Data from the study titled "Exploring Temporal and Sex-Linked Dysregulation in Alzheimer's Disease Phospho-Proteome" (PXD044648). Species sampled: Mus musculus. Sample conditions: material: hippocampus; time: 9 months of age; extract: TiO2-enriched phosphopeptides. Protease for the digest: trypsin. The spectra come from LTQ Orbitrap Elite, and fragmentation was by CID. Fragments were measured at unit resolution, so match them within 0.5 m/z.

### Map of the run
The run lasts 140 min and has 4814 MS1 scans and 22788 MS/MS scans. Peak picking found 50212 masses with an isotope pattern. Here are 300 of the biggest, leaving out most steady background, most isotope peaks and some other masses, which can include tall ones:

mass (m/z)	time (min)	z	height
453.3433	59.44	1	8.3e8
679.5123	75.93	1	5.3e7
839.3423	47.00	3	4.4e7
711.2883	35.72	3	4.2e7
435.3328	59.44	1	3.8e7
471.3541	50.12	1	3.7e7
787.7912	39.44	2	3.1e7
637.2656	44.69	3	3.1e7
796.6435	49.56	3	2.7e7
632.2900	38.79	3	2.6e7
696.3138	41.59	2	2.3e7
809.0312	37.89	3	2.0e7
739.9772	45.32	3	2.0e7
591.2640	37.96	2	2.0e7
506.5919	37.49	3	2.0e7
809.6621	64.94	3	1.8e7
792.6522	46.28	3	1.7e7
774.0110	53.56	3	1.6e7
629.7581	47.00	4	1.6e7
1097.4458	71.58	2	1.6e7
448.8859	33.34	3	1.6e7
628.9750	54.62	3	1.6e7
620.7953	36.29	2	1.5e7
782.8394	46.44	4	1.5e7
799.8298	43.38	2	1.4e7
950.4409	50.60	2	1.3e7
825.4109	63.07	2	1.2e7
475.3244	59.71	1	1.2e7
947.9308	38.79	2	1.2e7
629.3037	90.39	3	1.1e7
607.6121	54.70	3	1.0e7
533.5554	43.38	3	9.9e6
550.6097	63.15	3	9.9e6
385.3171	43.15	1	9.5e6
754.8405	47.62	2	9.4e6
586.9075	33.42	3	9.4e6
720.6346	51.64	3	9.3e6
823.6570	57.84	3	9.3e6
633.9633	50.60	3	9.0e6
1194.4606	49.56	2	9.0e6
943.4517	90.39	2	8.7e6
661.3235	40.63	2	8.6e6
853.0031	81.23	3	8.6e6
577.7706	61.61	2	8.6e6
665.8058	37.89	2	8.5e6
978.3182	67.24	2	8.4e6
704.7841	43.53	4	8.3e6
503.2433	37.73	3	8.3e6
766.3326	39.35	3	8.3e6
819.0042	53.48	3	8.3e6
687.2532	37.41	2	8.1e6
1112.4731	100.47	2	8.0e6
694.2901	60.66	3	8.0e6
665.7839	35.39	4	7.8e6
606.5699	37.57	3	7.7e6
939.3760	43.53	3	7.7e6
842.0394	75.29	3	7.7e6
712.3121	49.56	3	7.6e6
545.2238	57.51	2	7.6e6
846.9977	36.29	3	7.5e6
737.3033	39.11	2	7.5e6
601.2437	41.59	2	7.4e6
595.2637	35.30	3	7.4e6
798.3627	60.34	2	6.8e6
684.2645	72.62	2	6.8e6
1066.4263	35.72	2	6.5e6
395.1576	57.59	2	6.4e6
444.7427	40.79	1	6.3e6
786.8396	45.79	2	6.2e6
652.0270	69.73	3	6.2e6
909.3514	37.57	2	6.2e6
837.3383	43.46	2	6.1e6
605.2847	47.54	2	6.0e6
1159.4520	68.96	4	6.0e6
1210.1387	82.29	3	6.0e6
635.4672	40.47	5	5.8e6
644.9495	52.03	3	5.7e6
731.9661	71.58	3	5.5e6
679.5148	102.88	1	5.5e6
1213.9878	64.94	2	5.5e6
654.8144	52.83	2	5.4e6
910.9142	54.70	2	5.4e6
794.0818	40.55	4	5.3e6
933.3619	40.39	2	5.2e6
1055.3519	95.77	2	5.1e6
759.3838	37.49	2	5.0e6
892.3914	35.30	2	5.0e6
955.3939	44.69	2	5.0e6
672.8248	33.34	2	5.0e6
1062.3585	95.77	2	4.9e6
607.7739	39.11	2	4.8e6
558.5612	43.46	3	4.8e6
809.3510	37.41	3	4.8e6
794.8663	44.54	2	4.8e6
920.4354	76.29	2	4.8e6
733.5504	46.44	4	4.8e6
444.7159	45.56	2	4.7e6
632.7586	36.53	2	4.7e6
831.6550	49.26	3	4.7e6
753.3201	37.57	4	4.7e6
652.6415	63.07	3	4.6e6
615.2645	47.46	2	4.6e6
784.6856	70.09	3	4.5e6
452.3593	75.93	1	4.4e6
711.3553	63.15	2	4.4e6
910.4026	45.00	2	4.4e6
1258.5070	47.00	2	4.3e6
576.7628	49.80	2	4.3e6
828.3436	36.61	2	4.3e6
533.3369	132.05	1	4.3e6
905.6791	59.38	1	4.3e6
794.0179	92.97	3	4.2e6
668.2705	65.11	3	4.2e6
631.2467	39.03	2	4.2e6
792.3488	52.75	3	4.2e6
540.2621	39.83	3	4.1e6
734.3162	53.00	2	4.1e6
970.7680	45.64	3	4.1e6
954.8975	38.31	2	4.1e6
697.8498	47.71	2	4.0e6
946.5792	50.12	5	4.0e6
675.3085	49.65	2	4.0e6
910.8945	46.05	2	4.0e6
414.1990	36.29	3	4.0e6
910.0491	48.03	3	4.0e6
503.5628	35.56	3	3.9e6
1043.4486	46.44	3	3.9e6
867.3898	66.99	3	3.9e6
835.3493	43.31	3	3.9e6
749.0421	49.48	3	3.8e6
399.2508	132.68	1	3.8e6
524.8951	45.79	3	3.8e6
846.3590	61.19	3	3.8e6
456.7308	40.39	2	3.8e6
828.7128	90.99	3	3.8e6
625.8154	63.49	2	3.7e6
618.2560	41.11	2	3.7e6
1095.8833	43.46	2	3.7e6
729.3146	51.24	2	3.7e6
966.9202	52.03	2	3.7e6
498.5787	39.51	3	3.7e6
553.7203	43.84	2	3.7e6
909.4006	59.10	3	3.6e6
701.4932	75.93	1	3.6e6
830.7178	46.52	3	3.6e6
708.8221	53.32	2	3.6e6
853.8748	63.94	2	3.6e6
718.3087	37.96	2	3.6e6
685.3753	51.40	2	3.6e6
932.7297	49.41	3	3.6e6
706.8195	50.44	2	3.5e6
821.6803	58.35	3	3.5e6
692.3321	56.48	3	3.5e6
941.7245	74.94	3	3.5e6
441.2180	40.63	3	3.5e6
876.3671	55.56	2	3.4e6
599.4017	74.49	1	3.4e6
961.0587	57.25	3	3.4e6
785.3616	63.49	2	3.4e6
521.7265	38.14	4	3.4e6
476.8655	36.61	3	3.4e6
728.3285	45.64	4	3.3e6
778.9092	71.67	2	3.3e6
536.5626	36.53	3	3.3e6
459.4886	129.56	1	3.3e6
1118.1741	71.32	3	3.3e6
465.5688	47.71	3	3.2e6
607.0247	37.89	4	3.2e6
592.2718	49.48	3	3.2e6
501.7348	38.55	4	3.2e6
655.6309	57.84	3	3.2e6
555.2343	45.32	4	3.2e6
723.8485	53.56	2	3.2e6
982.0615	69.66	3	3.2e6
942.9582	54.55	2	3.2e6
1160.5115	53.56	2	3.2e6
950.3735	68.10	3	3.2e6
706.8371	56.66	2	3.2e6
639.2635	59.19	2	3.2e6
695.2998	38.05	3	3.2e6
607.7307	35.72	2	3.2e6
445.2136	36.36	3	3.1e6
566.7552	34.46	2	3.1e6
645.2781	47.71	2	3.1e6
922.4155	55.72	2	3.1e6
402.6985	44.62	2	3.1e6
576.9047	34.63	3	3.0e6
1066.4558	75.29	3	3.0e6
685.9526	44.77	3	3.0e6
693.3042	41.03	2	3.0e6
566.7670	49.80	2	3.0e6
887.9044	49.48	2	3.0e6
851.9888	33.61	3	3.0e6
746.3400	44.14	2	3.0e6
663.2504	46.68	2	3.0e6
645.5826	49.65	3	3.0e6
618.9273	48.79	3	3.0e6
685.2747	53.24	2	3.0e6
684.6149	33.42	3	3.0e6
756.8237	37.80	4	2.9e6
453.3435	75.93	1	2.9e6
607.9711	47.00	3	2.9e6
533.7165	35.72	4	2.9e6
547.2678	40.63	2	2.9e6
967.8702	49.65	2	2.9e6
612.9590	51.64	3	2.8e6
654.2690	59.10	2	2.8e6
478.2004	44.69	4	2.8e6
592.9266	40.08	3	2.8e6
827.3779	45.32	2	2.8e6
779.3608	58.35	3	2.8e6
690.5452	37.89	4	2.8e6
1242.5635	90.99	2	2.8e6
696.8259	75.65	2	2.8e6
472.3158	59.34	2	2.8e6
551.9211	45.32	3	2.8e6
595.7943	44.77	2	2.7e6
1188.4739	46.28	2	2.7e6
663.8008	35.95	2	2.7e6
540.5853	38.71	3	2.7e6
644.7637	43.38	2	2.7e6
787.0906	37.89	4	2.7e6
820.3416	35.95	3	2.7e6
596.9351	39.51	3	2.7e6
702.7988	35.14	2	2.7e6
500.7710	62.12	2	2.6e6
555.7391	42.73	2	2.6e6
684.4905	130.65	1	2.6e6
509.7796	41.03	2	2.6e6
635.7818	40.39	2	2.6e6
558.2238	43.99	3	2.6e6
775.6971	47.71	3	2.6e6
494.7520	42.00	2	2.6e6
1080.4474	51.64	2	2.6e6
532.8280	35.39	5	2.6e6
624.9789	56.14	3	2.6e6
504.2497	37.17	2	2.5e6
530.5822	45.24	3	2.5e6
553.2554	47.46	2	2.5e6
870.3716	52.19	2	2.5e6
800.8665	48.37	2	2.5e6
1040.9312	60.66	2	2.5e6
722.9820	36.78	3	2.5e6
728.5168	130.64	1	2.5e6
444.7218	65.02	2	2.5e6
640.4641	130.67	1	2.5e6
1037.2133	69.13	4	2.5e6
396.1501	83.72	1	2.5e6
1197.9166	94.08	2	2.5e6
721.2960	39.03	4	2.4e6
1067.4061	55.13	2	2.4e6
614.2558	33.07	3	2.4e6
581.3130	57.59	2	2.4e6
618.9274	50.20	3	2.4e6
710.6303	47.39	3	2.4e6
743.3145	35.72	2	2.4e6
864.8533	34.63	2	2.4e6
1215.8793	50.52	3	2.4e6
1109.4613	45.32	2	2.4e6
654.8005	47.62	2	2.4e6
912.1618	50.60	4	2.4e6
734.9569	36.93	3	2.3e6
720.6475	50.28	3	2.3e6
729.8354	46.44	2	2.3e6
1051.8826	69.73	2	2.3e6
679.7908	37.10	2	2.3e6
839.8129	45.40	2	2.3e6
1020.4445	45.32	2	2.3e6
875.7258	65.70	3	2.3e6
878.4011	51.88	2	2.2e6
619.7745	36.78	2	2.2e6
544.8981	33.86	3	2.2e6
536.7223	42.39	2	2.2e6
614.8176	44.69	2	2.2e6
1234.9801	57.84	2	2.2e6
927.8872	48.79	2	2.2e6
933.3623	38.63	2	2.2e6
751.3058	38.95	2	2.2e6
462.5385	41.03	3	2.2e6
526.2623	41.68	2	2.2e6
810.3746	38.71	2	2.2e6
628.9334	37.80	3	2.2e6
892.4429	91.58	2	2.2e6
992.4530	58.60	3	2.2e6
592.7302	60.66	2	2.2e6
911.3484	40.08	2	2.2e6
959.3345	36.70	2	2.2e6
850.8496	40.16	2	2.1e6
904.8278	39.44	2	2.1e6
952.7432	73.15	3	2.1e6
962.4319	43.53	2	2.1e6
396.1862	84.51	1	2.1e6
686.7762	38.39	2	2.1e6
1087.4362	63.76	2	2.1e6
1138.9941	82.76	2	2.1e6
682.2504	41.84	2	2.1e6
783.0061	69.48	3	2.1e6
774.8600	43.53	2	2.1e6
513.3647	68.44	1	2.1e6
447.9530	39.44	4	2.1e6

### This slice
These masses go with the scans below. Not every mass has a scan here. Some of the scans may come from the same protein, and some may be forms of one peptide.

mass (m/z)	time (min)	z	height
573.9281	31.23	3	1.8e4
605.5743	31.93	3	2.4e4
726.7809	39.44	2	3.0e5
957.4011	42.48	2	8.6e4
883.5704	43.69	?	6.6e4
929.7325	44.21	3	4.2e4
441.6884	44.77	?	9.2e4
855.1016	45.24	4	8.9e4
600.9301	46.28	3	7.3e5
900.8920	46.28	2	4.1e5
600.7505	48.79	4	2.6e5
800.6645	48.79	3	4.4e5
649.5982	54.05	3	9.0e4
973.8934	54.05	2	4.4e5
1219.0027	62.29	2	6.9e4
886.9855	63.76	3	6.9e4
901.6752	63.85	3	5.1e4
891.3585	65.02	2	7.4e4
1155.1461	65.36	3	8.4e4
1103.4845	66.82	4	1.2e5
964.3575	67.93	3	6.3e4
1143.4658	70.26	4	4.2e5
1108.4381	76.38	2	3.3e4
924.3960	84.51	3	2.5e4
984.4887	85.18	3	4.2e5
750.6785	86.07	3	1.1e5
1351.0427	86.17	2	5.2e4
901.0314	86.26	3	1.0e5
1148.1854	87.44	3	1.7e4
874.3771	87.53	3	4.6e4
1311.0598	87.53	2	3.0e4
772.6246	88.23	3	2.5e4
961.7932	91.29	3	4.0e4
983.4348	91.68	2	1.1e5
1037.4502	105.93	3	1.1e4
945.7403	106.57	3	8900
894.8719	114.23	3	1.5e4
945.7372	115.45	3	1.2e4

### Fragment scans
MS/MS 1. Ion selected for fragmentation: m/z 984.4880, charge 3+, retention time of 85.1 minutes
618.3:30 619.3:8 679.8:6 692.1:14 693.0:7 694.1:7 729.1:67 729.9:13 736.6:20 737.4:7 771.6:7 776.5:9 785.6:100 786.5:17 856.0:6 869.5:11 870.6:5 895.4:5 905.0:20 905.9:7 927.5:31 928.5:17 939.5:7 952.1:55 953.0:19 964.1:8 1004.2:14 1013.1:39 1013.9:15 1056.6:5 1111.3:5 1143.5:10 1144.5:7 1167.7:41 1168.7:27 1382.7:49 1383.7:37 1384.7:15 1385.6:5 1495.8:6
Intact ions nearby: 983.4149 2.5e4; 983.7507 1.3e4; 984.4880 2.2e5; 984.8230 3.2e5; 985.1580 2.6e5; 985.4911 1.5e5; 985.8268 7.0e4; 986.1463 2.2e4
ID: RRGSGSVDET(ph)LFALPAASEPVIPSSAEK (speculative, 35%); alternatively RRGSGS(ph)VDETLFALPAASEPVIPSSAEK (speculative, 25%); alternatively RRGS(ph)GSVDETLFALPAASEPVIPSSAEK (speculative, 25%)
Positional isomers that this scan does not fully resolve.
Protein: Reticulon-4 (Rtn4, Q99P72)
What each peak is, assuming the first:
618.3  y6
619.3  y6 M+1
679.8  b13-H3PO4²⁺
692.1  y14²⁺
729.1  b13²⁺
736.6  b14-H3PO4²⁺
776.5  b14-H2O²⁺
785.6  b14²⁺
856.0  b17-H3PO4²⁺
869.5  b16²⁺
905.0  b17²⁺ or y18-H2O²⁺
927.5  y9
928.5  y9 M+1
939.5  b18-H2O²⁺
952.1  parent-H3PO4³⁺
964.1  b19-H3PO4²⁺
1013.1  b19²⁺
1056.6  y10
1111.3  b21²⁺
1143.5  y11
1144.5  y11 M+1
1167.7  b22²⁺
1382.7  y14
1383.7  y14 M+1
1495.8  y15

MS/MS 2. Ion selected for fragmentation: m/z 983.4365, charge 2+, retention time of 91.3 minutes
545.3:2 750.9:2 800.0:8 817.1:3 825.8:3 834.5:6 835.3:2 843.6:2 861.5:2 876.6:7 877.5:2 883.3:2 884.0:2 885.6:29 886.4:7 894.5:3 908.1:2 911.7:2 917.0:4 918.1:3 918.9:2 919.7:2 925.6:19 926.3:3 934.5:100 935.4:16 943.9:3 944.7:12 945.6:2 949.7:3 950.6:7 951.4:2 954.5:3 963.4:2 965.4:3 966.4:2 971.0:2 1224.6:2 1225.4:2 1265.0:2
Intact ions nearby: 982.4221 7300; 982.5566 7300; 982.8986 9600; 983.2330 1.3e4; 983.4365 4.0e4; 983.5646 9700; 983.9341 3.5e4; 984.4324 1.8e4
ID: SLS(ph)TSGES(ph)LYHVLGLDK (tentative, 40%); alternatively SLS(ph)TS(ph)GESLYHVLGLDK (speculative, 20%); alternatively SLS(ph)T(ph)SGESLYHVLGLDK (speculative, 15%); alternatively S(ph)LSTSGES(ph)LYHVLGLDK (speculative, 5%)
Positional isomers that this scan does not fully resolve.
Protein: DnaJ homolog subfamily C member 5 (Dnajc5, P60904), if the peptide is right
What each peak is, assuming the first:
545.3  y5
750.9  y14-H3PO4²⁺
800.0  y14²⁺
834.5  y15-H3PO4²⁺
934.5  parent-H3PO4²⁺
944.7  y8
945.6  y8 M+1

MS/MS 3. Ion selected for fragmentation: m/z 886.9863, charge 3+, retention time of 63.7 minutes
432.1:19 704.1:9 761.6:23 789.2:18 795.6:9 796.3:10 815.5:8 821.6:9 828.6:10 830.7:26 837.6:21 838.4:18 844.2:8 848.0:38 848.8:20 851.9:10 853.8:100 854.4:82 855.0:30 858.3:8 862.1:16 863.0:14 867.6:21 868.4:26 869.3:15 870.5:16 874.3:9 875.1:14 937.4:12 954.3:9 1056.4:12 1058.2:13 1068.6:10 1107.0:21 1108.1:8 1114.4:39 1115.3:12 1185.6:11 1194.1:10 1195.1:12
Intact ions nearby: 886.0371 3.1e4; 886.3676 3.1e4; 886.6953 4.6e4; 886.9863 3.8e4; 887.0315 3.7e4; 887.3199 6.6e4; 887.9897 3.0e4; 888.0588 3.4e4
ID: VC(cam)GPSS(ph)SFGEEDEEDSAC(cam)GFC(cam)PR (speculative, 15%); alternatively VC(cam)GPSSS(ph)FGEEDEEDSAC(cam)GFC(cam)PR (speculative, 15%); alternatively VC(cam)GPS(ph)SSFGEEDEEDSAC(cam)GFC(cam)PR (speculative, 15%); alternatively VC(cam)GPSSSFGEEDEEDS(ph)AC(cam)GFC(cam)PR (speculative, 10%)
Positional isomers that this scan does not fully resolve.
Protein: DDHD domain containing 1 (Ddhd1, F8WIJ5), if the peptide is right
What each peak is, assuming the first:
432.1  y3
796.3  y6
844.2  b15-H2O²⁺
848.0  b16-H3PO4²⁺
853.8  b15²⁺
854.4  parent-H3PO4³⁺
874.3  a8
937.4  y8-NH3
954.3  y8
1114.4  b20²⁺
1185.6  b21-H2O²⁺
1194.1  b22-H3PO4²⁺

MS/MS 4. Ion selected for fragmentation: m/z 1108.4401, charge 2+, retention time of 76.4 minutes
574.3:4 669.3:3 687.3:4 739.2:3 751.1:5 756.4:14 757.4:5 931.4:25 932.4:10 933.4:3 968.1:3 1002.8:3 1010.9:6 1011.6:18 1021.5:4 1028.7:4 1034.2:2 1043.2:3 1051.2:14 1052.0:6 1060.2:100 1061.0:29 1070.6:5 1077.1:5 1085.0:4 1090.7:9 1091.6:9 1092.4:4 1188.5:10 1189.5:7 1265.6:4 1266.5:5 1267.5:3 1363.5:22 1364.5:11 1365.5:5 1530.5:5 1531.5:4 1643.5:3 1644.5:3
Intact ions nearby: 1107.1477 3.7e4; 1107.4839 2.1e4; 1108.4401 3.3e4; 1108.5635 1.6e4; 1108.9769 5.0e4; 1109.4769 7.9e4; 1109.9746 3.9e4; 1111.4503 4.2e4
ID: no peptide assigned

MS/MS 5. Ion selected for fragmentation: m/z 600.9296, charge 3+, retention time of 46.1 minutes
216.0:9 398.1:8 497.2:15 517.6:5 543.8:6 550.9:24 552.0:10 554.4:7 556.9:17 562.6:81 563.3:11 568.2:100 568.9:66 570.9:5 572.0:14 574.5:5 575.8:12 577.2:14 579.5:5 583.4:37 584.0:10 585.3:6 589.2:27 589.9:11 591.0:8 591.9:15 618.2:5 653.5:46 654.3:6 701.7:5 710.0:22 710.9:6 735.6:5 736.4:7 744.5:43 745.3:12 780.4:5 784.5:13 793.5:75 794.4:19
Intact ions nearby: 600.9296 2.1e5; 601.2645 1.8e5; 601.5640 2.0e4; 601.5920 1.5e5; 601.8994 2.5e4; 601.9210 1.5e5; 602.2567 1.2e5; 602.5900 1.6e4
ID: SQS(ph)LTNSLSTSDTSHR (fair, 70%); alternatively SQSLTNSLSTSDTS(ph)HR (speculative, 5%)
Positional isomers that this scan does not fully resolve.
Protein: Synapsin-3 (Syn3, Q8JZP2), if the peptide is right
What each peak is, assuming the first:
216.0  b2
398.1  b4-H3PO4
568.2  parent-H3PO4³⁺
572.0  y15³⁺
653.5  y12²⁺
710.0  y13²⁺
736.4  b14-H2O²⁺
744.5  y14-H3PO4²⁺
780.4  b7-H2O
784.5  y14-H2O²⁺
793.5  y14²⁺

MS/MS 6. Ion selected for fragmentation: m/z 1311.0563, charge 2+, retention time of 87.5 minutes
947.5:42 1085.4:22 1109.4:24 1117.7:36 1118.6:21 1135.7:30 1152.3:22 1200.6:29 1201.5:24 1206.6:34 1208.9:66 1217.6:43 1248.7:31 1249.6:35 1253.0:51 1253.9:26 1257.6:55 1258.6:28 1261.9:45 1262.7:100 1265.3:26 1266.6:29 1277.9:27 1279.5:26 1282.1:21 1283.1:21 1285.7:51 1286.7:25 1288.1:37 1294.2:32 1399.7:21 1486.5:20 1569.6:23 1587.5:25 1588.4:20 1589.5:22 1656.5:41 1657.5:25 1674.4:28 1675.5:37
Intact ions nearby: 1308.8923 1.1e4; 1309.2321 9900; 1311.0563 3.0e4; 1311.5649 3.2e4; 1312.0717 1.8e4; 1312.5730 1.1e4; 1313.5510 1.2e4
ID: DKEETEGNES(ph)SEATSPVNAIYSLA (tentative, 45%); alternatively DKEET(ph)EGNESSEATSPVNAIYSLA (speculative, 25%); alternatively DKEETEGNESS(ph)EATSPVNAIYSLA (speculative, 20%)
Positional isomers that this scan does not fully resolve.
Protein: Neurofascin (Nfasc, Q810U3)
What each peak is, assuming the first:
947.5  y9
1117.7  b21-H3PO4²⁺
1135.7  y11
1206.6  y12
1217.6  b23-H3PO4²⁺
1261.9  parent-H3PO4²⁺
1266.6  b23²⁺
1486.5  b13
1569.6  b14-H2O
1587.5  b14
1588.4  b14 M+1
1589.5  y15
1656.5  b15-H2O
1674.4  b15

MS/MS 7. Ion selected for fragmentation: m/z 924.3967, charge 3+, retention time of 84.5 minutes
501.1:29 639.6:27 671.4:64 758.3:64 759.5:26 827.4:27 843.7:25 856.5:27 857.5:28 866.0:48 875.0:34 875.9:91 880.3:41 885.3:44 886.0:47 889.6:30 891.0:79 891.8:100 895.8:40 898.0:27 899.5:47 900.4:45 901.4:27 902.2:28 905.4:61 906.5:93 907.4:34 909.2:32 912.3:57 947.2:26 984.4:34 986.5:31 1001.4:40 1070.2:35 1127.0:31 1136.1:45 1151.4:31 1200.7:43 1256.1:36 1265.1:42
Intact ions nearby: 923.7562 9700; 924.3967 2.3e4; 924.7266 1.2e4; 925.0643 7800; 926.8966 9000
ID: NFTFNDDFS(ph)PSSTSSADLSGLGAEPK (tentative, 60%); alternatively NFTFNDDFSPS(ph)STSSADLSGLGAEPK (speculative, 5%); alternatively NFTFNDDFSPSS(ph)TSSADLSGLGAEPK (speculative, 5%); alternatively NFTFNDDFSPSSTS(ph)SADLSGLGAEPK (speculative, 5%)
Positional isomers that this scan does not fully resolve.
Protein: Neurabin-1 (Ppp1r9a, H3BJD6), if the peptide is right
What each peak is, assuming the first:
501.1  y5
671.4  y7
758.3  y8
886.0  y18²⁺
891.8  parent-H3PO4³⁺
902.2  b17-H3PO4²⁺
986.5  y10
1001.4  b8
1136.1  b21²⁺

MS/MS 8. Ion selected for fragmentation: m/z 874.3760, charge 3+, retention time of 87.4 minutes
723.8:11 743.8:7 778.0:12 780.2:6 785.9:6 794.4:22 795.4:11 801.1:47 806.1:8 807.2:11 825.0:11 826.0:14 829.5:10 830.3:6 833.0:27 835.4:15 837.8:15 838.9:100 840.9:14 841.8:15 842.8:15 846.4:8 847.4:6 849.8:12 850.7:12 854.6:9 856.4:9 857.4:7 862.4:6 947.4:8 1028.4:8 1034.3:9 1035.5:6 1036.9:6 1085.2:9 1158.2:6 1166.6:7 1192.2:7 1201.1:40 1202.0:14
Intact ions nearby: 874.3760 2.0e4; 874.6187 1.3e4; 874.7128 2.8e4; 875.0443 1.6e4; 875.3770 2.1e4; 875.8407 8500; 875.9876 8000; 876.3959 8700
ID: DKEETEGNES(ph)SEATSPVNAIYSLA (speculative, 30%); alternatively DKEETEGNESS(ph)EATSPVNAIYSLA (speculative, 30%); alternatively DKEET(ph)EGNESSEATSPVNAIYSLA (speculative, 10%); alternatively DKEETEGNESSEATS(ph)PVNAIYSLA (speculative, 10%)
Positional isomers that this scan does not fully resolve.
Protein: Neurofascin (Nfasc, Q810U3)
What each peak is, assuming the first:
743.8  b13²⁺
794.4  b14²⁺
837.8  b15²⁺ or b16-H3PO4²⁺
841.8  parent-H3PO4³⁺
947.4  y9
1028.4  b19²⁺
1085.2  b20²⁺
1166.6  b21²⁺
1201.1  b22-H2O²⁺

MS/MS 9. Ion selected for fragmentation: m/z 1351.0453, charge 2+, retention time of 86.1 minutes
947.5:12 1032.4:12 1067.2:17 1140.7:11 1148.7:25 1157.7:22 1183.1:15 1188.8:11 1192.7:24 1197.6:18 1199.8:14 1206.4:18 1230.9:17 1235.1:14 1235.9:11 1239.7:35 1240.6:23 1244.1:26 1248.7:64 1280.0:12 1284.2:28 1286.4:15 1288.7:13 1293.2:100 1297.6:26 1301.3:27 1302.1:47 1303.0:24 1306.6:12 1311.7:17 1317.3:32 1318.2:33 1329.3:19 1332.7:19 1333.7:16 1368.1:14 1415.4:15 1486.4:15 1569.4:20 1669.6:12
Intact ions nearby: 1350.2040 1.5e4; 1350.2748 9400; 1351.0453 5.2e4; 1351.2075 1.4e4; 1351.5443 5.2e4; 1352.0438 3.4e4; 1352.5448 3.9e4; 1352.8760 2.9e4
ID: DKEETEGNESS(ph)EATS(ph)PVNAIYSLA (speculative, 35%); alternatively DKEETEGNES(ph)SEATS(ph)PVNAIYSLA (speculative, 35%)
Positional isomers that this scan does not fully resolve.
Protein: Neurofascin (Nfasc, Q810U3), if the peptide is right
What each peak is, assuming the first:
947.5  y9
1032.4  b9
1157.7  b21-H3PO4²⁺
1197.6  y11-H2O or b21-H2O²⁺
1286.4  b11
1302.1  parent-H3PO4²⁺
1317.3  b12-H3PO4
1318.2  b12-H3PO4 M+1
1415.4  b12
1486.4  b13
1669.6  y15

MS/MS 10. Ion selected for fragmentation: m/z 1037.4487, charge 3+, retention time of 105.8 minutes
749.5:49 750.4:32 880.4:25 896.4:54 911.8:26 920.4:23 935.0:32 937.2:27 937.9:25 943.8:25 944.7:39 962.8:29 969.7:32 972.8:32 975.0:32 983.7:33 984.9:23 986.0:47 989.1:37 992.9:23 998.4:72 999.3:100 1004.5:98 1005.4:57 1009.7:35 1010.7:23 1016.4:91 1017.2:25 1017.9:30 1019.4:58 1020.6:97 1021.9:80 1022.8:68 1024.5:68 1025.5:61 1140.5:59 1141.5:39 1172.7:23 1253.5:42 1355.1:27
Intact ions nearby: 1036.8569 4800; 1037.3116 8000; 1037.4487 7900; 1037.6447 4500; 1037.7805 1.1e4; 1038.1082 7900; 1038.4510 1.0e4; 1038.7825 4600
ID: M(ox)KES(ph)ETFSDSS(ph)PIEIIDEFPTFVSAK (speculative, 20%); alternatively M(ox)KESETFS(ph)DSS(ph)PIEIIDEFPTFVSAK (speculative, 20%); alternatively M(ox)KESETFSDS(ph)S(ph)PIEIIDEFPTFVSAK (speculative, 15%); alternatively M(ox)KESET(ph)FSDSS(ph)PIEIIDEFPTFVSAK (speculative, 10%)
Positional isomers that this scan does not fully resolve.
Protein: Reticulon-4 (Rtn4, Q99P72), if the peptide is right
What each peak is, assuming the first:
749.5  y7
880.4  b15-H3PO4²⁺
896.4  y8
920.4  b15-H2O²⁺
937.2  y16²⁺ or b16-H3PO4²⁺
986.0  b16²⁺
1140.5  y10
1141.5  y10 M+1
1172.7  b19-H2O²⁺
1253.5  y11

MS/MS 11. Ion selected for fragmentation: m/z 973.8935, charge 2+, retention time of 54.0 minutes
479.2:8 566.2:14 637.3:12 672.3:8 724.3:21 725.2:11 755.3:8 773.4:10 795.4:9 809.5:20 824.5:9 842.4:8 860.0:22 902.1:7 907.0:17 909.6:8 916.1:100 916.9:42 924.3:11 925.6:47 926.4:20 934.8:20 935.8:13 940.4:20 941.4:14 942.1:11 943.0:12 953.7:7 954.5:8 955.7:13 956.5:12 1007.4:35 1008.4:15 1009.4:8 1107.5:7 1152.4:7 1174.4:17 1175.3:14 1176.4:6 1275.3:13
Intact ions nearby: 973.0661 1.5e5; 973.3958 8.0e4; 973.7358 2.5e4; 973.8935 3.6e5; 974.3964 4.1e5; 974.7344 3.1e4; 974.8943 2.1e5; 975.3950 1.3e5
ID: DLTGGDLTS(ph)PDASASSC(cam)GR (firm, 99%)
Protein: Neurabin-1 (Ppp1r9a, H3BJD6)
What each peak is:
479.2  y4
566.2  y5
637.3  y6
672.3  b7
724.3  y7
725.2  y7 M+1
755.3  b8-H2O
773.4  b8
795.4  y8
809.5  y16²⁺
842.4  b9-H3PO4
860.0  y17²⁺
916.1  y18²⁺
940.4  b9
941.4  b9 M+1
1007.4  y10
1008.4  y10 M+1
1152.4  b11
1174.4  y11
1175.3  y11 M+1
1275.3  y12

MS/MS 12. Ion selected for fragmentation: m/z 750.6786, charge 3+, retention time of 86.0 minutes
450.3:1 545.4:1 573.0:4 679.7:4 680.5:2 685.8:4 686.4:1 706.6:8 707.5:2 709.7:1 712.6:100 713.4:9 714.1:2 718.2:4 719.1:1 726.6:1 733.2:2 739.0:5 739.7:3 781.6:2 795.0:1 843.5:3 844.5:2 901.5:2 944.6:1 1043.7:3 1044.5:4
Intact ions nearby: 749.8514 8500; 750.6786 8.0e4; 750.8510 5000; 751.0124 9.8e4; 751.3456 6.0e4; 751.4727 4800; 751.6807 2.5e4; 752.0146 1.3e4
ID: QRS(ph)LS(ph)TSGESLYHVLGLDK (speculative, 25%); alternatively QRS(ph)LSTS(ph)GESLYHVLGLDK (speculative, 15%); alternatively QRS(ph)LST(ph)SGESLYHVLGLDK (speculative, 10%); alternatively QRSLS(ph)TS(ph)GESLYHVLGLDK (speculative, 10%)
Positional isomers that this scan does not fully resolve.
Protein: DnaJ homolog subfamily C member 5 (Dnajc5, P60904), if the peptide is right
What each peak is, assuming the first:
573.0  y10²⁺
843.5  y15²⁺
1043.7  b18-H2O²⁺

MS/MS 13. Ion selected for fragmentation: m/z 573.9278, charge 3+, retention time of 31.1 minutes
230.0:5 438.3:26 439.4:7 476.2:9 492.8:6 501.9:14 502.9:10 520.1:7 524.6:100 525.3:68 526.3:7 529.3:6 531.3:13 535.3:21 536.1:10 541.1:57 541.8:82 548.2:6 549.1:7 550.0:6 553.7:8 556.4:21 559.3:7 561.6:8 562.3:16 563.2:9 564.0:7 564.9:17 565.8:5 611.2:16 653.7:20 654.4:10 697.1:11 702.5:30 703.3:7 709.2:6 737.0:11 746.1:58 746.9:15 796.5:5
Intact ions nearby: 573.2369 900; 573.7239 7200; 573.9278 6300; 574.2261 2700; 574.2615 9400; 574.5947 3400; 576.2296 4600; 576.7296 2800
ID: TQSPHSPKEES(ph)ERK (fair, 65%); alternatively TQSPHS(ph)PKEESERK (speculative, 30%)
Positional isomers that this scan does not fully resolve.
Protein: Rho GTPase-activating protein 21 (Arhgap21, Q6DFV3)
What each peak is, assuming the first:
230.0  b2
561.6  b10²⁺
653.7  y10²⁺ or y11-H3PO4²⁺
697.1  y12-H3PO4²⁺
702.5  y11²⁺
709.2  b12²⁺
737.0  y12-H2O²⁺
746.1  y12²⁺

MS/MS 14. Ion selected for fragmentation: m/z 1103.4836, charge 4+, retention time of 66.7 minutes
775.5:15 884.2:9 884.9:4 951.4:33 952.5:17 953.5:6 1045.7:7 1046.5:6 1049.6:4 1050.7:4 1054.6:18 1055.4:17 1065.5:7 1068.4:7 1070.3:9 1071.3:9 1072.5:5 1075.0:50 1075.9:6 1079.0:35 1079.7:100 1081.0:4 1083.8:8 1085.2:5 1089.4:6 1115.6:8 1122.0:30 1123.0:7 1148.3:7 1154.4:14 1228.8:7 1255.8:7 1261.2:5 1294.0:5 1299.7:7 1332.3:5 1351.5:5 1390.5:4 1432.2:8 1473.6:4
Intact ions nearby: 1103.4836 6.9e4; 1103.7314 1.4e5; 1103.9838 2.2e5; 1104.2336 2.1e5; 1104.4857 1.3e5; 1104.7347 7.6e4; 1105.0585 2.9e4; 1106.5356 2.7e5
ID: KDVPLGPEDPKEEDGSFDYSDEDNKPLQGS(ph)QTS(ph)LDGTIK (speculative, 10%); alternatively KDVPLGPEDPKEEDGSFDYS(ph)DEDNKPLQGSQTS(ph)LDGTIK (speculative, 10%); alternatively KDVPLGPEDPKEEDGSFDYSDEDNKPLQGS(ph)QTSLDGT(ph)IK (speculative, 5%); alternatively KDVPLGPEDPKEEDGS(ph)FDYSDEDNKPLQGSQTS(ph)LDGTIK (speculative, 5%)
Positional isomers that this scan does not fully resolve.
Protein: Neurofascin (Nfasc, Q810U3), if the peptide is right
What each peak is, assuming the first:
775.5  b14²⁺
951.4  b9
952.5  b9 M+1
1054.6  y19-H3PO4²⁺
1079.0  parent-H3PO4⁴⁺
1122.0  y29³⁺
1154.4  y30³⁺
1228.8  y21²⁺

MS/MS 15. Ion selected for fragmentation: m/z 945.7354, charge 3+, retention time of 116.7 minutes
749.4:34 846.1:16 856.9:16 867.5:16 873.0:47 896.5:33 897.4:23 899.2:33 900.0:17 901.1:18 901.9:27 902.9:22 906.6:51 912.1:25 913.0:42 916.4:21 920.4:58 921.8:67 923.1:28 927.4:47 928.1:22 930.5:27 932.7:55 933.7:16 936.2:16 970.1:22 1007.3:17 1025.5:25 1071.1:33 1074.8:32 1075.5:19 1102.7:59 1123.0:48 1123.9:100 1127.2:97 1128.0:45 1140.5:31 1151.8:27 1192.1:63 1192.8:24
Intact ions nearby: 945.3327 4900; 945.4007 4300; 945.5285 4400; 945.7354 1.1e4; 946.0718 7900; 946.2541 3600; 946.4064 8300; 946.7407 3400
ID: ESETFS(ph)DSS(ph)PIEIIDEFPTFVSAK (speculative, 15%); alternatively ES(ph)ETFSDSS(ph)PIEIIDEFPTFVSAK (speculative, 15%); alternatively ESETFSDS(ph)S(ph)PIEIIDEFPTFVSAK (speculative, 10%); alternatively ESET(ph)FSDSS(ph)PIEIIDEFPTFVSAK (speculative, 5%)
Positional isomers that this scan does not fully resolve.
Protein: Reticulon-4 (Rtn4, Q99P72), if the peptide is right
What each peak is, assuming the first:
749.4  y7
856.9  b15-H3PO4²⁺
896.5  y8
897.4  y8 M+1
913.0  parent-H3PO4³⁺
1025.5  y9
1140.5  y10

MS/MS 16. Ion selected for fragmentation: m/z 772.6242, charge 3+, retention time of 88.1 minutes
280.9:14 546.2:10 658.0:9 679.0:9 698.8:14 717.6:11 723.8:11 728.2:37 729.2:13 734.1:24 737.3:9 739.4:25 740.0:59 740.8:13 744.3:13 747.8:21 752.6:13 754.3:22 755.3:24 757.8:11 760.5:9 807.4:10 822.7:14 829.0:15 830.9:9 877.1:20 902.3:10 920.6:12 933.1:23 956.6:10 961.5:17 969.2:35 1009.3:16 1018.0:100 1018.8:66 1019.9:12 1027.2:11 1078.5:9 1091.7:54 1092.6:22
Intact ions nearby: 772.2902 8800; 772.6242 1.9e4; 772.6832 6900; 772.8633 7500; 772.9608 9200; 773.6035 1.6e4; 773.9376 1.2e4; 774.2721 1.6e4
ID: AEAKEES(ph)EESDEDMGFGLFD isolated at M+1 (tentative, 45%); alternatively AEAKEESEES(ph)DEDMGFGLFD isolated at M+1 (tentative, 40%)
Positional isomers that this scan does not fully resolve.
Protein: Large ribosomal subunit protein uL10 (Rplp0, P14869)
What each peak is, assuming the first:
280.9  y2
698.8  b12-H2O²⁺
740.0  parent-H3PO4³⁺
830.9  b14²⁺
933.1  b16²⁺
961.5  b17²⁺
969.2  b18-H3PO4²⁺
1018.0  b18²⁺
1091.7  b19²⁺

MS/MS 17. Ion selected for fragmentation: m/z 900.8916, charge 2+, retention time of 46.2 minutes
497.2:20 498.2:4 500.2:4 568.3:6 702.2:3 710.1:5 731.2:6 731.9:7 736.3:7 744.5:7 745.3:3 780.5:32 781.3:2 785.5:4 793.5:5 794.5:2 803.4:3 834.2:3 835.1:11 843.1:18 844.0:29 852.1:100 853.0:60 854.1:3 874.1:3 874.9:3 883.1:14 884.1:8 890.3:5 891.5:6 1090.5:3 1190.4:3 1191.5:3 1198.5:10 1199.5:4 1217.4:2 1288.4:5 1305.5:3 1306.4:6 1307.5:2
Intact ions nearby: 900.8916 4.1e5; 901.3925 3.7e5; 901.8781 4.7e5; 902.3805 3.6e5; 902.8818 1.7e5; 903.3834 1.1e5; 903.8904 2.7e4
ID: SQS(ph)LTNSLSTSDTSHR (fair, 80%); alternatively S(ph)QSLTNSLSTSDTSHR (speculative, 10%)
Positional isomers that this scan does not fully resolve.
Protein: Synapsin-3 (Syn3, Q8JZP2)
What each peak is, assuming the first:
500.2  y4
702.2  y6
710.1  y13²⁺
744.5  y14-H3PO4²⁺
780.5  b7-H2O
785.5  y7-H2O
793.5  y14²⁺
803.4  y7
852.1  parent-H3PO4²⁺
890.3  y8
1090.5  y10
1305.5  y12

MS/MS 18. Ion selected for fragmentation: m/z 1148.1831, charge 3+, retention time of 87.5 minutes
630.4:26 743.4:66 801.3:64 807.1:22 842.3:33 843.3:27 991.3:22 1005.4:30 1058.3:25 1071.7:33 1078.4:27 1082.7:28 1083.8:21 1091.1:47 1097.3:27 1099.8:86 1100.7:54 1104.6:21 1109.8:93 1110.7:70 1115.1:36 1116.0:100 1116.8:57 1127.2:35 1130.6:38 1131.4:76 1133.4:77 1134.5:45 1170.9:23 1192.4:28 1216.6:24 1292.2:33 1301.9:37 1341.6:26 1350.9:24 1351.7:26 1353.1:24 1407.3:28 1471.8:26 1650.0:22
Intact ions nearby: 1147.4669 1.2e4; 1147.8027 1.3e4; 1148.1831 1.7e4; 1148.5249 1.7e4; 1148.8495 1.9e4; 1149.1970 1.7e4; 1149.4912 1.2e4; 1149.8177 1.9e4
ID: KSPDLGEYDPLTQADSDES(ph)EDDLVLNLQQK (speculative, 20%); alternatively KSPDLGEYDPLTQADS(ph)DESEDDLVLNLQQK (speculative, 15%); alternatively KS(ph)PDLGEYDPLTQADSDESEDDLVLNLQQK (speculative, 10%); alternatively KSPDLGEYDPLT(ph)QADSDESEDDLVLNLQQK (speculative, 10%)
Positional isomers that this scan does not fully resolve.
Protein: Protein FAM234B (Fam234b, Q8BYI8), if the peptide is right
What each peak is, assuming the first:
630.4  y5
743.4  y6
807.1  b15-H2O²⁺
842.3  y7
1005.4  b9
1116.0  parent-H3PO4³⁺
1170.9  y20²⁺ or y21-H3PO4²⁺
1292.2  b23-H2O²⁺
1301.9  b24-H3PO4²⁺
1341.6  b24-H2O²⁺
1350.9  b24²⁺
1407.3  b25²⁺
1471.8  b27-H3PO4²⁺

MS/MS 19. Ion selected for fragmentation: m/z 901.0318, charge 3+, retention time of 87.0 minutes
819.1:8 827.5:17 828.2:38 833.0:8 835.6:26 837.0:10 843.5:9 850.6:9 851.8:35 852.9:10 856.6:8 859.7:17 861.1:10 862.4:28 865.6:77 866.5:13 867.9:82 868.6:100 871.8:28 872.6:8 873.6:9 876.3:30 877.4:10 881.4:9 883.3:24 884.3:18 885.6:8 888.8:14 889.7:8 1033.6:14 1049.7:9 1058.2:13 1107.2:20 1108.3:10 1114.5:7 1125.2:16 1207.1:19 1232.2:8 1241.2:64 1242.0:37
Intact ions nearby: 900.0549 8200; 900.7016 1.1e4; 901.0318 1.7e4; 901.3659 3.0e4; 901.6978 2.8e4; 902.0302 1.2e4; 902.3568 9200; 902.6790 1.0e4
ID: DKEETEGNESSEATS(ph)PVNAIYS(ph)LA (speculative, 15%); alternatively DKEETEGNES(ph)SEATS(ph)PVNAIYSLA (speculative, 10%); alternatively DKEETEGNESS(ph)EATS(ph)PVNAIYSLA (speculative, 10%)
Positional isomers that this scan does not fully resolve.
Protein: Neurofascin (Nfasc, Q810U3), if the peptide is right
What each peak is, assuming the first:
868.6  parent-H3PO4³⁺
885.6  b8-H2O
1241.2  b22-H2O²⁺

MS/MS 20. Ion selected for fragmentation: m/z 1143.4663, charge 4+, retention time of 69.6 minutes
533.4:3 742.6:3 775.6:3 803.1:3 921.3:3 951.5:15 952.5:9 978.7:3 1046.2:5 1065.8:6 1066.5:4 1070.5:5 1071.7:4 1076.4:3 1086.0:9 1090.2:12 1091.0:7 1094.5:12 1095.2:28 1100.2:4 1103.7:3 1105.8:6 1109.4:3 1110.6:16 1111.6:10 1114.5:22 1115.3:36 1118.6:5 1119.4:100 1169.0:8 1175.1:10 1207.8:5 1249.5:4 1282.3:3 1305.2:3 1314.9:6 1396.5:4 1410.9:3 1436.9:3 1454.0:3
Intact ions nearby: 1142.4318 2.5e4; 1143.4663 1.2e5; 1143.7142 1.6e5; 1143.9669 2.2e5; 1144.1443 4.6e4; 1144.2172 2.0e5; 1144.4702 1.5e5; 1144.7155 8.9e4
ID: none found

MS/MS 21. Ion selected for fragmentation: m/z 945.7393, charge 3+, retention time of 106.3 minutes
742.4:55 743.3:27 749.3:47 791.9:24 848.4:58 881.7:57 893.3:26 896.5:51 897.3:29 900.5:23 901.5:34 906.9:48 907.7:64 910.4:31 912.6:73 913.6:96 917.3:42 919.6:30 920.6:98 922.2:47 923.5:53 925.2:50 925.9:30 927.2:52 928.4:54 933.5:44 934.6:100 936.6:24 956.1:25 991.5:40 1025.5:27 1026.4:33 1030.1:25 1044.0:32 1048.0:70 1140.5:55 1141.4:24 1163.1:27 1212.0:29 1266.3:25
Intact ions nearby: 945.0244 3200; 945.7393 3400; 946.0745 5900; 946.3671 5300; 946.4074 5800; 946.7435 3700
ID: ES(ph)ETFSDSS(ph)PIEIIDEFPTFVSAK (speculative, 15%); alternatively ESETFS(ph)DSS(ph)PIEIIDEFPTFVSAK (speculative, 10%); alternatively ESETFSDS(ph)S(ph)PIEIIDEFPTFVSAK (speculative, 10%); alternatively ESET(ph)FSDSS(ph)PIEIIDEFPTFVSAK (speculative, 5%)
Positional isomers that this scan does not fully resolve.
Protein: Reticulon-4 (Rtn4, Q99P72), if the peptide is right
What each peak is, assuming the first:
749.3  y7
791.9  b13²⁺
848.4  b14²⁺
896.5  y8
1025.5  y9
1044.0  b17²⁺
1140.5  y10
1141.4  y10 M+1
1266.3  b21²⁺

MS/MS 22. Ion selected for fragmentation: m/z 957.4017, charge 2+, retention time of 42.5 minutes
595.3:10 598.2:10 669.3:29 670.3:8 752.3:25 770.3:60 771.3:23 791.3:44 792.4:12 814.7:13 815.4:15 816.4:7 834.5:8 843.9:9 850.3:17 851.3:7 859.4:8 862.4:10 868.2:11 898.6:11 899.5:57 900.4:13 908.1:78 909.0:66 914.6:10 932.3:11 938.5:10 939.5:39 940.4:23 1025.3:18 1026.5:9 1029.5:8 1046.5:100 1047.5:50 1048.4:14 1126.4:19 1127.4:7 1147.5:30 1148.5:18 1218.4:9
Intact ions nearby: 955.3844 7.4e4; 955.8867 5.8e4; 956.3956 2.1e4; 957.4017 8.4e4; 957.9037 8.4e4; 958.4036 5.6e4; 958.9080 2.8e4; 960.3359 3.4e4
ID: VEGSN(deam)GAATPS(ph)APVC(cam)GSGSK (fair, 70%)
Protein: SRC kinase signaling inhibitor 1 (Srcin1, Q9QWI6), if the peptide is right
What each peak is:
595.3  y6
598.2  b7-H2O
669.3  b8-H2O
770.3  b9-H2O
791.3  y8
792.4  y8 M+1
862.4  y9
868.2  b10-NH3
1025.3  b12-H3PO4
1026.5  b12-H3PO4 M+1
1029.5  y10
1126.4  y11
1127.4  y11 M+1

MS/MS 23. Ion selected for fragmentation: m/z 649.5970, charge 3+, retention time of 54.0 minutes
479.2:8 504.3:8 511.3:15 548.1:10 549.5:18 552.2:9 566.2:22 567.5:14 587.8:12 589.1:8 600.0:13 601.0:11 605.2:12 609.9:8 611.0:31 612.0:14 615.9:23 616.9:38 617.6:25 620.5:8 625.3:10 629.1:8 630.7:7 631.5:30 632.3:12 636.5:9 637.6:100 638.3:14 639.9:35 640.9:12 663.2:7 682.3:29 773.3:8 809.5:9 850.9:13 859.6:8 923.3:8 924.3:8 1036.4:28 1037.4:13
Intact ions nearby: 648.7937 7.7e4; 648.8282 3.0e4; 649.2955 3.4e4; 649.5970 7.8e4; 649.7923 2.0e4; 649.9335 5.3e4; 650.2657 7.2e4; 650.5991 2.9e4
The same neutral mass as scan 11, in a different charge state and at about the same time. Shared peaks include that scan's b8, y4 and y5.
ID: DLTGGDLTS(ph)PDASASSC(cam)GR (firm, 98%)
Protein: Neurabin-1 (Ppp1r9a, H3BJD6)
What each peak is:
479.2  y4
504.3  y10²⁺
548.1  y5-H2O
566.2  y5
587.8  y11²⁺
589.1  y12-H3PO4²⁺
616.9  parent-H3PO4³⁺
638.3  y12²⁺
682.3  b14-H2O²⁺
773.3  b8
809.5  y16²⁺ or b17-H3PO4²⁺

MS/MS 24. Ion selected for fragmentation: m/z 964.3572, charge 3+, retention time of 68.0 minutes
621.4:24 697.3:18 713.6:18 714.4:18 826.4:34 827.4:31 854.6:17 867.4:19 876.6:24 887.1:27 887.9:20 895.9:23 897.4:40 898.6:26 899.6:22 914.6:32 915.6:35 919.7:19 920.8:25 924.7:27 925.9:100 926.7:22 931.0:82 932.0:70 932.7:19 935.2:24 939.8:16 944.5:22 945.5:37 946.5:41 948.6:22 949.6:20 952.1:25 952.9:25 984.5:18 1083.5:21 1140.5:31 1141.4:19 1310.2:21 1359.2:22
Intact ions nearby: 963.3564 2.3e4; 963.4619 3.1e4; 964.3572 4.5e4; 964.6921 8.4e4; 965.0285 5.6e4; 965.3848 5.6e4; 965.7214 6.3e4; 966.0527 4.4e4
ID: VQEAQDS(ph)DS(ph)DTEGGATGGEAEM(ox)DFLR (tentative, 45%); alternatively VQEAQDS(ph)DSDT(ph)EGGATGGEAEM(ox)DFLR (speculative, 20%); alternatively VQEAQDSDS(ph)DT(ph)EGGATGGEAEM(ox)DFLR (speculative, 10%); alternatively VQEAQDS(ph)DSDTEGGAT(ph)GGEAEM(ox)DFLR (speculative, 5%)
Positional isomers that this scan does not fully resolve.
Protein: NAD-dependent protein deacetylase sirtuin-2 (Sirt2, Q8VDQ8)
What each peak is, assuming the first:
621.4  y11²⁺
697.3  y5
713.6  y14²⁺
826.4  y6
867.4  b16-H2O²⁺
876.6  b16²⁺
895.9  b17-H2O²⁺
897.4  y7
898.6  y7 M+1
984.5  b20-H3PO4²⁺
1083.5  y9
1140.5  y10
1141.4  y10 M+1
1310.2  b25-H3PO4²⁺
1359.2  b25²⁺

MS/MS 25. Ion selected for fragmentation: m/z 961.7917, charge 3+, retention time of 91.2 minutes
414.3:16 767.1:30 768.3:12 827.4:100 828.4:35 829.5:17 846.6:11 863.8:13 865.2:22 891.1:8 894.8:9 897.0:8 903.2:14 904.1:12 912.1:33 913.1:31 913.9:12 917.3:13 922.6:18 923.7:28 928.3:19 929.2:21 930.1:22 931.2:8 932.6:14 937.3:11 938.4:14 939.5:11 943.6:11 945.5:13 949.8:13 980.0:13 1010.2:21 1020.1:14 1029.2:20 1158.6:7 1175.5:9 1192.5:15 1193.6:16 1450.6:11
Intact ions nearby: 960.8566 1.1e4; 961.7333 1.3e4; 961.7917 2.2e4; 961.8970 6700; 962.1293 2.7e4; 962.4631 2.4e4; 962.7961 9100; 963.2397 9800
ID: TEAVS(ph)PTVSQLSAVFENSEPPGALTSGK (tentative, 55%)
Protein: Neurabin-1 (Ppp1r9a, H3BJD6), if the peptide is right
What each peak is:
414.3  y9²⁺
767.1  y15²⁺
827.4  y9
828.4  y9 M+1
863.8  b16²⁺
865.2  b8
912.1  b17-H2O²⁺
929.2  parent-H3PO4³⁺
938.4  y10-H2O
980.0  b19-H3PO4²⁺
1010.2  y20²⁺
1020.1  b19-H2O²⁺
1029.2  b19²⁺
1158.6  y23²⁺
1175.5  b11-H2O
1193.6  b11
1450.6  b14

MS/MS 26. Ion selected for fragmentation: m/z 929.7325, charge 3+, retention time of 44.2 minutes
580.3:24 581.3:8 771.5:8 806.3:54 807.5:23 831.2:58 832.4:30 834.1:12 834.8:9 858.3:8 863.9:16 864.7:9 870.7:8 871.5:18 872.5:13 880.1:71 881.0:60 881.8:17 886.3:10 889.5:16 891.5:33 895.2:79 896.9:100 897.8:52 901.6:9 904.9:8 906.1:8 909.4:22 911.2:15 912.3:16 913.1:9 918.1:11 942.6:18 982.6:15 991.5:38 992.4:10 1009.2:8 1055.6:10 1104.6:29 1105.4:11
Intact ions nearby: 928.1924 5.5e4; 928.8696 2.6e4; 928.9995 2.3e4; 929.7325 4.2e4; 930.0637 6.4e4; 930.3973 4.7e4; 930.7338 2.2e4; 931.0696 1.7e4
ID: SAEPTREPGAEAESGS(ph)ESEPEPGPGPR (speculative, 20%); alternatively SAEPTREPGAEAESGSES(ph)EPEPGPGPR (speculative, 15%); alternatively SAEPTREPGAEAES(ph)GSESEPEPGPGPR (speculative, 10%); alternatively S(ph)AEPTREPGAEAESGSESEPEPGPGPR (speculative, 10%)
Positional isomers that this scan does not fully resolve.
Protein: Protein unc-119 homolog A (Unc119, Q9Z2R6), if the peptide is right
What each peak is, assuming the first:
580.3  y6
581.3  y6 M+1
771.5  b7
806.3  y8
807.5  y8 M+1
918.1  b18-H2O²⁺
942.6  b19-H3PO4²⁺
982.6  b19-H2O²⁺
991.5  b19²⁺
1009.2  y20²⁺
1055.6  b21-H3PO4²⁺
1104.6  b21²⁺

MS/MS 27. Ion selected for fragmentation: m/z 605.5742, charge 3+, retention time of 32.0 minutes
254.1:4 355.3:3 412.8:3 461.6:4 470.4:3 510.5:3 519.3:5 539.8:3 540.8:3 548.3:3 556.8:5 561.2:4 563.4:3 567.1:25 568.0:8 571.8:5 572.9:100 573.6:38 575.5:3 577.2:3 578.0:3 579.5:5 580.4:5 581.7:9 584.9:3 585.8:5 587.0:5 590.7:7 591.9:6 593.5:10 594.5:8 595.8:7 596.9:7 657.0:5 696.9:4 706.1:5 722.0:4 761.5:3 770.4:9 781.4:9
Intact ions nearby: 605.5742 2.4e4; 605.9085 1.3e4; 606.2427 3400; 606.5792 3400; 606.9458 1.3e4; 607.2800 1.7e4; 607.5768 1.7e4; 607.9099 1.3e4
ID: RPT(ph)RESDDEEDEEK (tentative, 55%); alternatively RPTRES(ph)DDEEDEEK (tentative, 40%)
Positional isomers that this scan does not fully resolve.
Protein: Transmembrane protein 132B (Tmem132b, F7BAB2)
What each peak is, assuming the first:
254.1  b2
355.3  b6-H3PO4²⁺
412.8  b7-H3PO4²⁺
470.4  b8-H3PO4²⁺
519.3  b8²⁺
572.9  parent-H3PO4³⁺
657.0  b11-H3PO4²⁺
770.4  b12²⁺
781.4  y12²⁺

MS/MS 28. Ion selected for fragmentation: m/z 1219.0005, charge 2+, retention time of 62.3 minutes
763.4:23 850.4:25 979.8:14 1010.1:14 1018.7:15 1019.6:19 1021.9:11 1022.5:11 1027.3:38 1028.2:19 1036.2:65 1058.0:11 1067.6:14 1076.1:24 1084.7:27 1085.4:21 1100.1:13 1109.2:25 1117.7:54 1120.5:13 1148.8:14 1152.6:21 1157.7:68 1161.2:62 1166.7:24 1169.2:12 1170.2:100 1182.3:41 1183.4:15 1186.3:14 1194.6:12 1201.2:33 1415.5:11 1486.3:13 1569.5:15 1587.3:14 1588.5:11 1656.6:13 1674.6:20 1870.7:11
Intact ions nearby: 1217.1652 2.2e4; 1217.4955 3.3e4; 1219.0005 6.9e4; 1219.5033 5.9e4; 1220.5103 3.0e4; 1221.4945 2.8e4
ID: DKEETEGNES(ph)SEATSPVNAIYS (tentative, 50%); alternatively DKEET(ph)EGNESSEATSPVNAIYS (speculative, 20%); alternatively DKEETEGNESS(ph)EATSPVNAIYS (speculative, 20%)
Positional isomers that this scan does not fully resolve.
Protein: Neurofascin (Nfasc, Q810U3)
What each peak is, assuming the first:
763.4  y7
850.4  y8
1022.5  y10
1036.2  b20-H3PO4²⁺
1117.7  b21-H3PO4²⁺
1152.6  y21-H2O²⁺
1161.2  y21²⁺
1166.7  b21²⁺
1170.2  parent-H3PO4²⁺
1182.3  b10-NH3
1183.4  b10-NH3 M+1
1415.5  b12
1486.3  b13
1569.5  b14-H2O
1587.3  b14
1588.5  b14 M+1
1656.6  b15-H2O
1674.6  b15
1870.7  b17

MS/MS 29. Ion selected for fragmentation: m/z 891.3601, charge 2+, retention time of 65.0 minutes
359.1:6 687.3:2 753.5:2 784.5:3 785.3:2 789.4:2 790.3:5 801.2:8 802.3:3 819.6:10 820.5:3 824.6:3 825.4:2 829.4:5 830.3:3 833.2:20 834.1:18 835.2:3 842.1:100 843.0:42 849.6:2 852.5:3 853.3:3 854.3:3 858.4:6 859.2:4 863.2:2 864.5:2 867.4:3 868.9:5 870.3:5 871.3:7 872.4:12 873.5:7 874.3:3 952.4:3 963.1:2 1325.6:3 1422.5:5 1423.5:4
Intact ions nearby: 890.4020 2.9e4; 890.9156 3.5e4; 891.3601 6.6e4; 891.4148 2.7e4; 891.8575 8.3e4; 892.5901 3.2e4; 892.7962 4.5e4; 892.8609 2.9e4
ID: EFGASEC(cam)ISPQDFS(ph)K (tentative, 40%); alternatively EFGASEC(cam)IS(ph)PQDFSK (speculative, 15%)
Positional isomers that this scan does not fully resolve.
Protein: Alcohol dehydrogenase class-3 (Adh5, P28474), if the peptide is right
What each peak is, assuming the first:
687.3  y5-NH3
790.3  y7-H3PO4
801.2  y6
802.3  y6 M+1
842.1  parent-H3PO4²⁺
870.3  y7-H2O
871.3  y7-NH3

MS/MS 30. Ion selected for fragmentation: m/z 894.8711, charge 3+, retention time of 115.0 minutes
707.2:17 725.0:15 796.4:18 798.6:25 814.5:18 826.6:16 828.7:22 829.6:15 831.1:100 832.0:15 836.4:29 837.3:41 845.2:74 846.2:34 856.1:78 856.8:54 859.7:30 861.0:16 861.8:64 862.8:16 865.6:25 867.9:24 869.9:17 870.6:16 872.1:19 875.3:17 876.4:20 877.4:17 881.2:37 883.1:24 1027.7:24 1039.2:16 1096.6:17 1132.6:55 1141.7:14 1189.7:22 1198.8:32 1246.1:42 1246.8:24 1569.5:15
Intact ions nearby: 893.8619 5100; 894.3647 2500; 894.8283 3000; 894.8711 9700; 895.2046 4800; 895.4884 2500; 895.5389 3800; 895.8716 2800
ID: no confident match

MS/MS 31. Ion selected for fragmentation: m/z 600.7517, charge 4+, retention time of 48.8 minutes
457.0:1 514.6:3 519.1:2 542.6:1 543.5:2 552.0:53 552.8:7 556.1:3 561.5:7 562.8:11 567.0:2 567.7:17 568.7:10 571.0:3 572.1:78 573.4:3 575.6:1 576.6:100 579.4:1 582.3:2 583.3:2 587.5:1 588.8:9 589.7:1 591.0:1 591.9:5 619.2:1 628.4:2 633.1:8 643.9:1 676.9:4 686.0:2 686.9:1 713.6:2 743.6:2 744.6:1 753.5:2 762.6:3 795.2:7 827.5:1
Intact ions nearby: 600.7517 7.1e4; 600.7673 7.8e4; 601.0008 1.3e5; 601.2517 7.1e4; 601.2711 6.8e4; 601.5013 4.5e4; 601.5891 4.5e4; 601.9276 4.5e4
ID: QDEMDES(ph)DDDLDDKPSPIKK (good, 90%); alternatively QDEMDESDDDLDDKPS(ph)PIKK (speculative, 10%)
Positional isomers that this scan does not fully resolve.
Protein: Arf-GAP with SH3 domain, ANK repeat and PH domain-containing protein 1 (Asap1, Q9QWY8)
What each peak is, assuming the first:
552.0  y14³⁺
571.0  y10²⁺
572.1  y5
576.6  parent-H3PO4⁴⁺
588.8  y15-H2O³⁺
628.4  y11²⁺

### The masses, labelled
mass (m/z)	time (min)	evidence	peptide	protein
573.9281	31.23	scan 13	TQSPHSPKEES(ph)ERK (site uncertain)	Arhgap21
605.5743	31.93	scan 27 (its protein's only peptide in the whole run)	RPT(ph)RESDDEEDEEK (site uncertain)	Tmem132b (rests on one peptide)
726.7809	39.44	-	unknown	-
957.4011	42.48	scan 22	VEGSN(deam)GAATPS(ph)APVC(cam)GSGSK (uncertain)	Srcin1, if the peptide is right
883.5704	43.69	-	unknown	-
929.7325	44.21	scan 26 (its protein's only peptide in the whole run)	SAEPTREPGAEAESGS(ph)ESEPEPGPGPR (only a guess)	Unc119, if the peptide is right (rests on one peptide)
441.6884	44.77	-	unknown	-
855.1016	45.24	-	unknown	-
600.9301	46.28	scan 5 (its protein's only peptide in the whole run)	SQS(ph)LTNSLSTSDTSHR (uncertain)	Syn3, if the peptide is right (rests on one peptide)
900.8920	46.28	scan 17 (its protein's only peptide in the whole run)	SQS(ph)LTNSLSTSDTSHR (site uncertain)	Syn3 (rests on one peptide)
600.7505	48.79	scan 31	QDEMDES(ph)DDDLDDKPSPIKK (site uncertain)	Asap1
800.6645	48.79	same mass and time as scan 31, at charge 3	QDEMDES(ph)DDDLDDKPSPIKK (site uncertain)	Asap1
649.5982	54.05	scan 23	DLTGGDLTS(ph)PDASASSC(cam)GR	Ppp1r9a
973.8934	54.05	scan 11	DLTGGDLTS(ph)PDASASSC(cam)GR	Ppp1r9a
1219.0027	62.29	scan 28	DKEETEGNES(ph)SEATSPVNAIYS (site uncertain)	Nfasc
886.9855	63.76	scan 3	VC(cam)GPSS(ph)SFGEEDEEDSAC(cam)GFC(cam)PR (only a guess)	Ddhd1, if the peptide is right
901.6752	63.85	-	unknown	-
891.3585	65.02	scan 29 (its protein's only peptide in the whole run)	EFGASEC(cam)ISPQDFS(ph)K (only a guess)	Adh5, if the peptide is right (rests on one peptide)
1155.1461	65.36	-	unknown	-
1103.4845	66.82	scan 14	KDVPLGPEDPKEEDGSFDYSDEDNKPLQGS(ph)QTS(ph)LDGTIK (only a guess)	Nfasc, if the peptide is right
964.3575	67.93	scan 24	VQEAQDS(ph)DS(ph)DTEGGATGGEAEM(ox)DFLR (site uncertain)	Sirt2
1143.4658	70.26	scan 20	unknown	-
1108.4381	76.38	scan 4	unknown	-
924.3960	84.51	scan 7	NFTFNDDFS(ph)PSSTSSADLSGLGAEPK (uncertain)	Ppp1r9a, if the peptide is right
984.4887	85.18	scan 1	RRGSGSVDET(ph)LFALPAASEPVIPSSAEK (site uncertain)	Rtn4
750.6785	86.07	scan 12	QRS(ph)LS(ph)TSGESLYHVLGLDK (only a guess)	Dnajc5, if the peptide is right
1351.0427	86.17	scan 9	DKEETEGNESS(ph)EATS(ph)PVNAIYSLA (only a guess)	Nfasc, if the peptide is right
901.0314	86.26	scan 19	DKEETEGNESSEATS(ph)PVNAIYS(ph)LA (only a guess)	Nfasc, if the peptide is right
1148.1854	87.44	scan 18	KSPDLGEYDPLTQADSDES(ph)EDDLVLNLQQK (only a guess)	Fam234b, if the peptide is right
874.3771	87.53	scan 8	DKEETEGNES(ph)SEATSPVNAIYSLA (site uncertain)	Nfasc
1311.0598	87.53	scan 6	DKEETEGNES(ph)SEATSPVNAIYSLA (site uncertain)	Nfasc
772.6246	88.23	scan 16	AEAKEES(ph)EESDEDMGFGLFD isolated at M+1 (site uncertain)	Rplp0
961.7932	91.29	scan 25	TEAVS(ph)PTVSQLSAVFENSEPPGALTSGK (uncertain)	Ppp1r9a, if the peptide is right
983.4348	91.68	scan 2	SLS(ph)TSGES(ph)LYHVLGLDK (only a guess)	Dnajc5, if the peptide is right
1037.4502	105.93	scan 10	M(ox)KES(ph)ETFSDSS(ph)PIEIIDEFPTFVSAK (only a guess)	Rtn4, if the peptide is right
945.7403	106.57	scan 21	ES(ph)ETFSDSS(ph)PIEIIDEFPTFVSAK (only a guess)	Rtn4, if the peptide is right
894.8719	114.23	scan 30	unknown	-
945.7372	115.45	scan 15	ESETFS(ph)DSS(ph)PIEIIDEFPTFVSAK (only a guess)	Rtn4, if the peptide is right

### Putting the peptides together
- Scans 6, 8 and 28: 2 peptides of Neurofascin (Nfasc, Q810U3). These scans cover residues 1217-1240 of its 1240 residues. Scans 9, 14 and 19 may belong here too.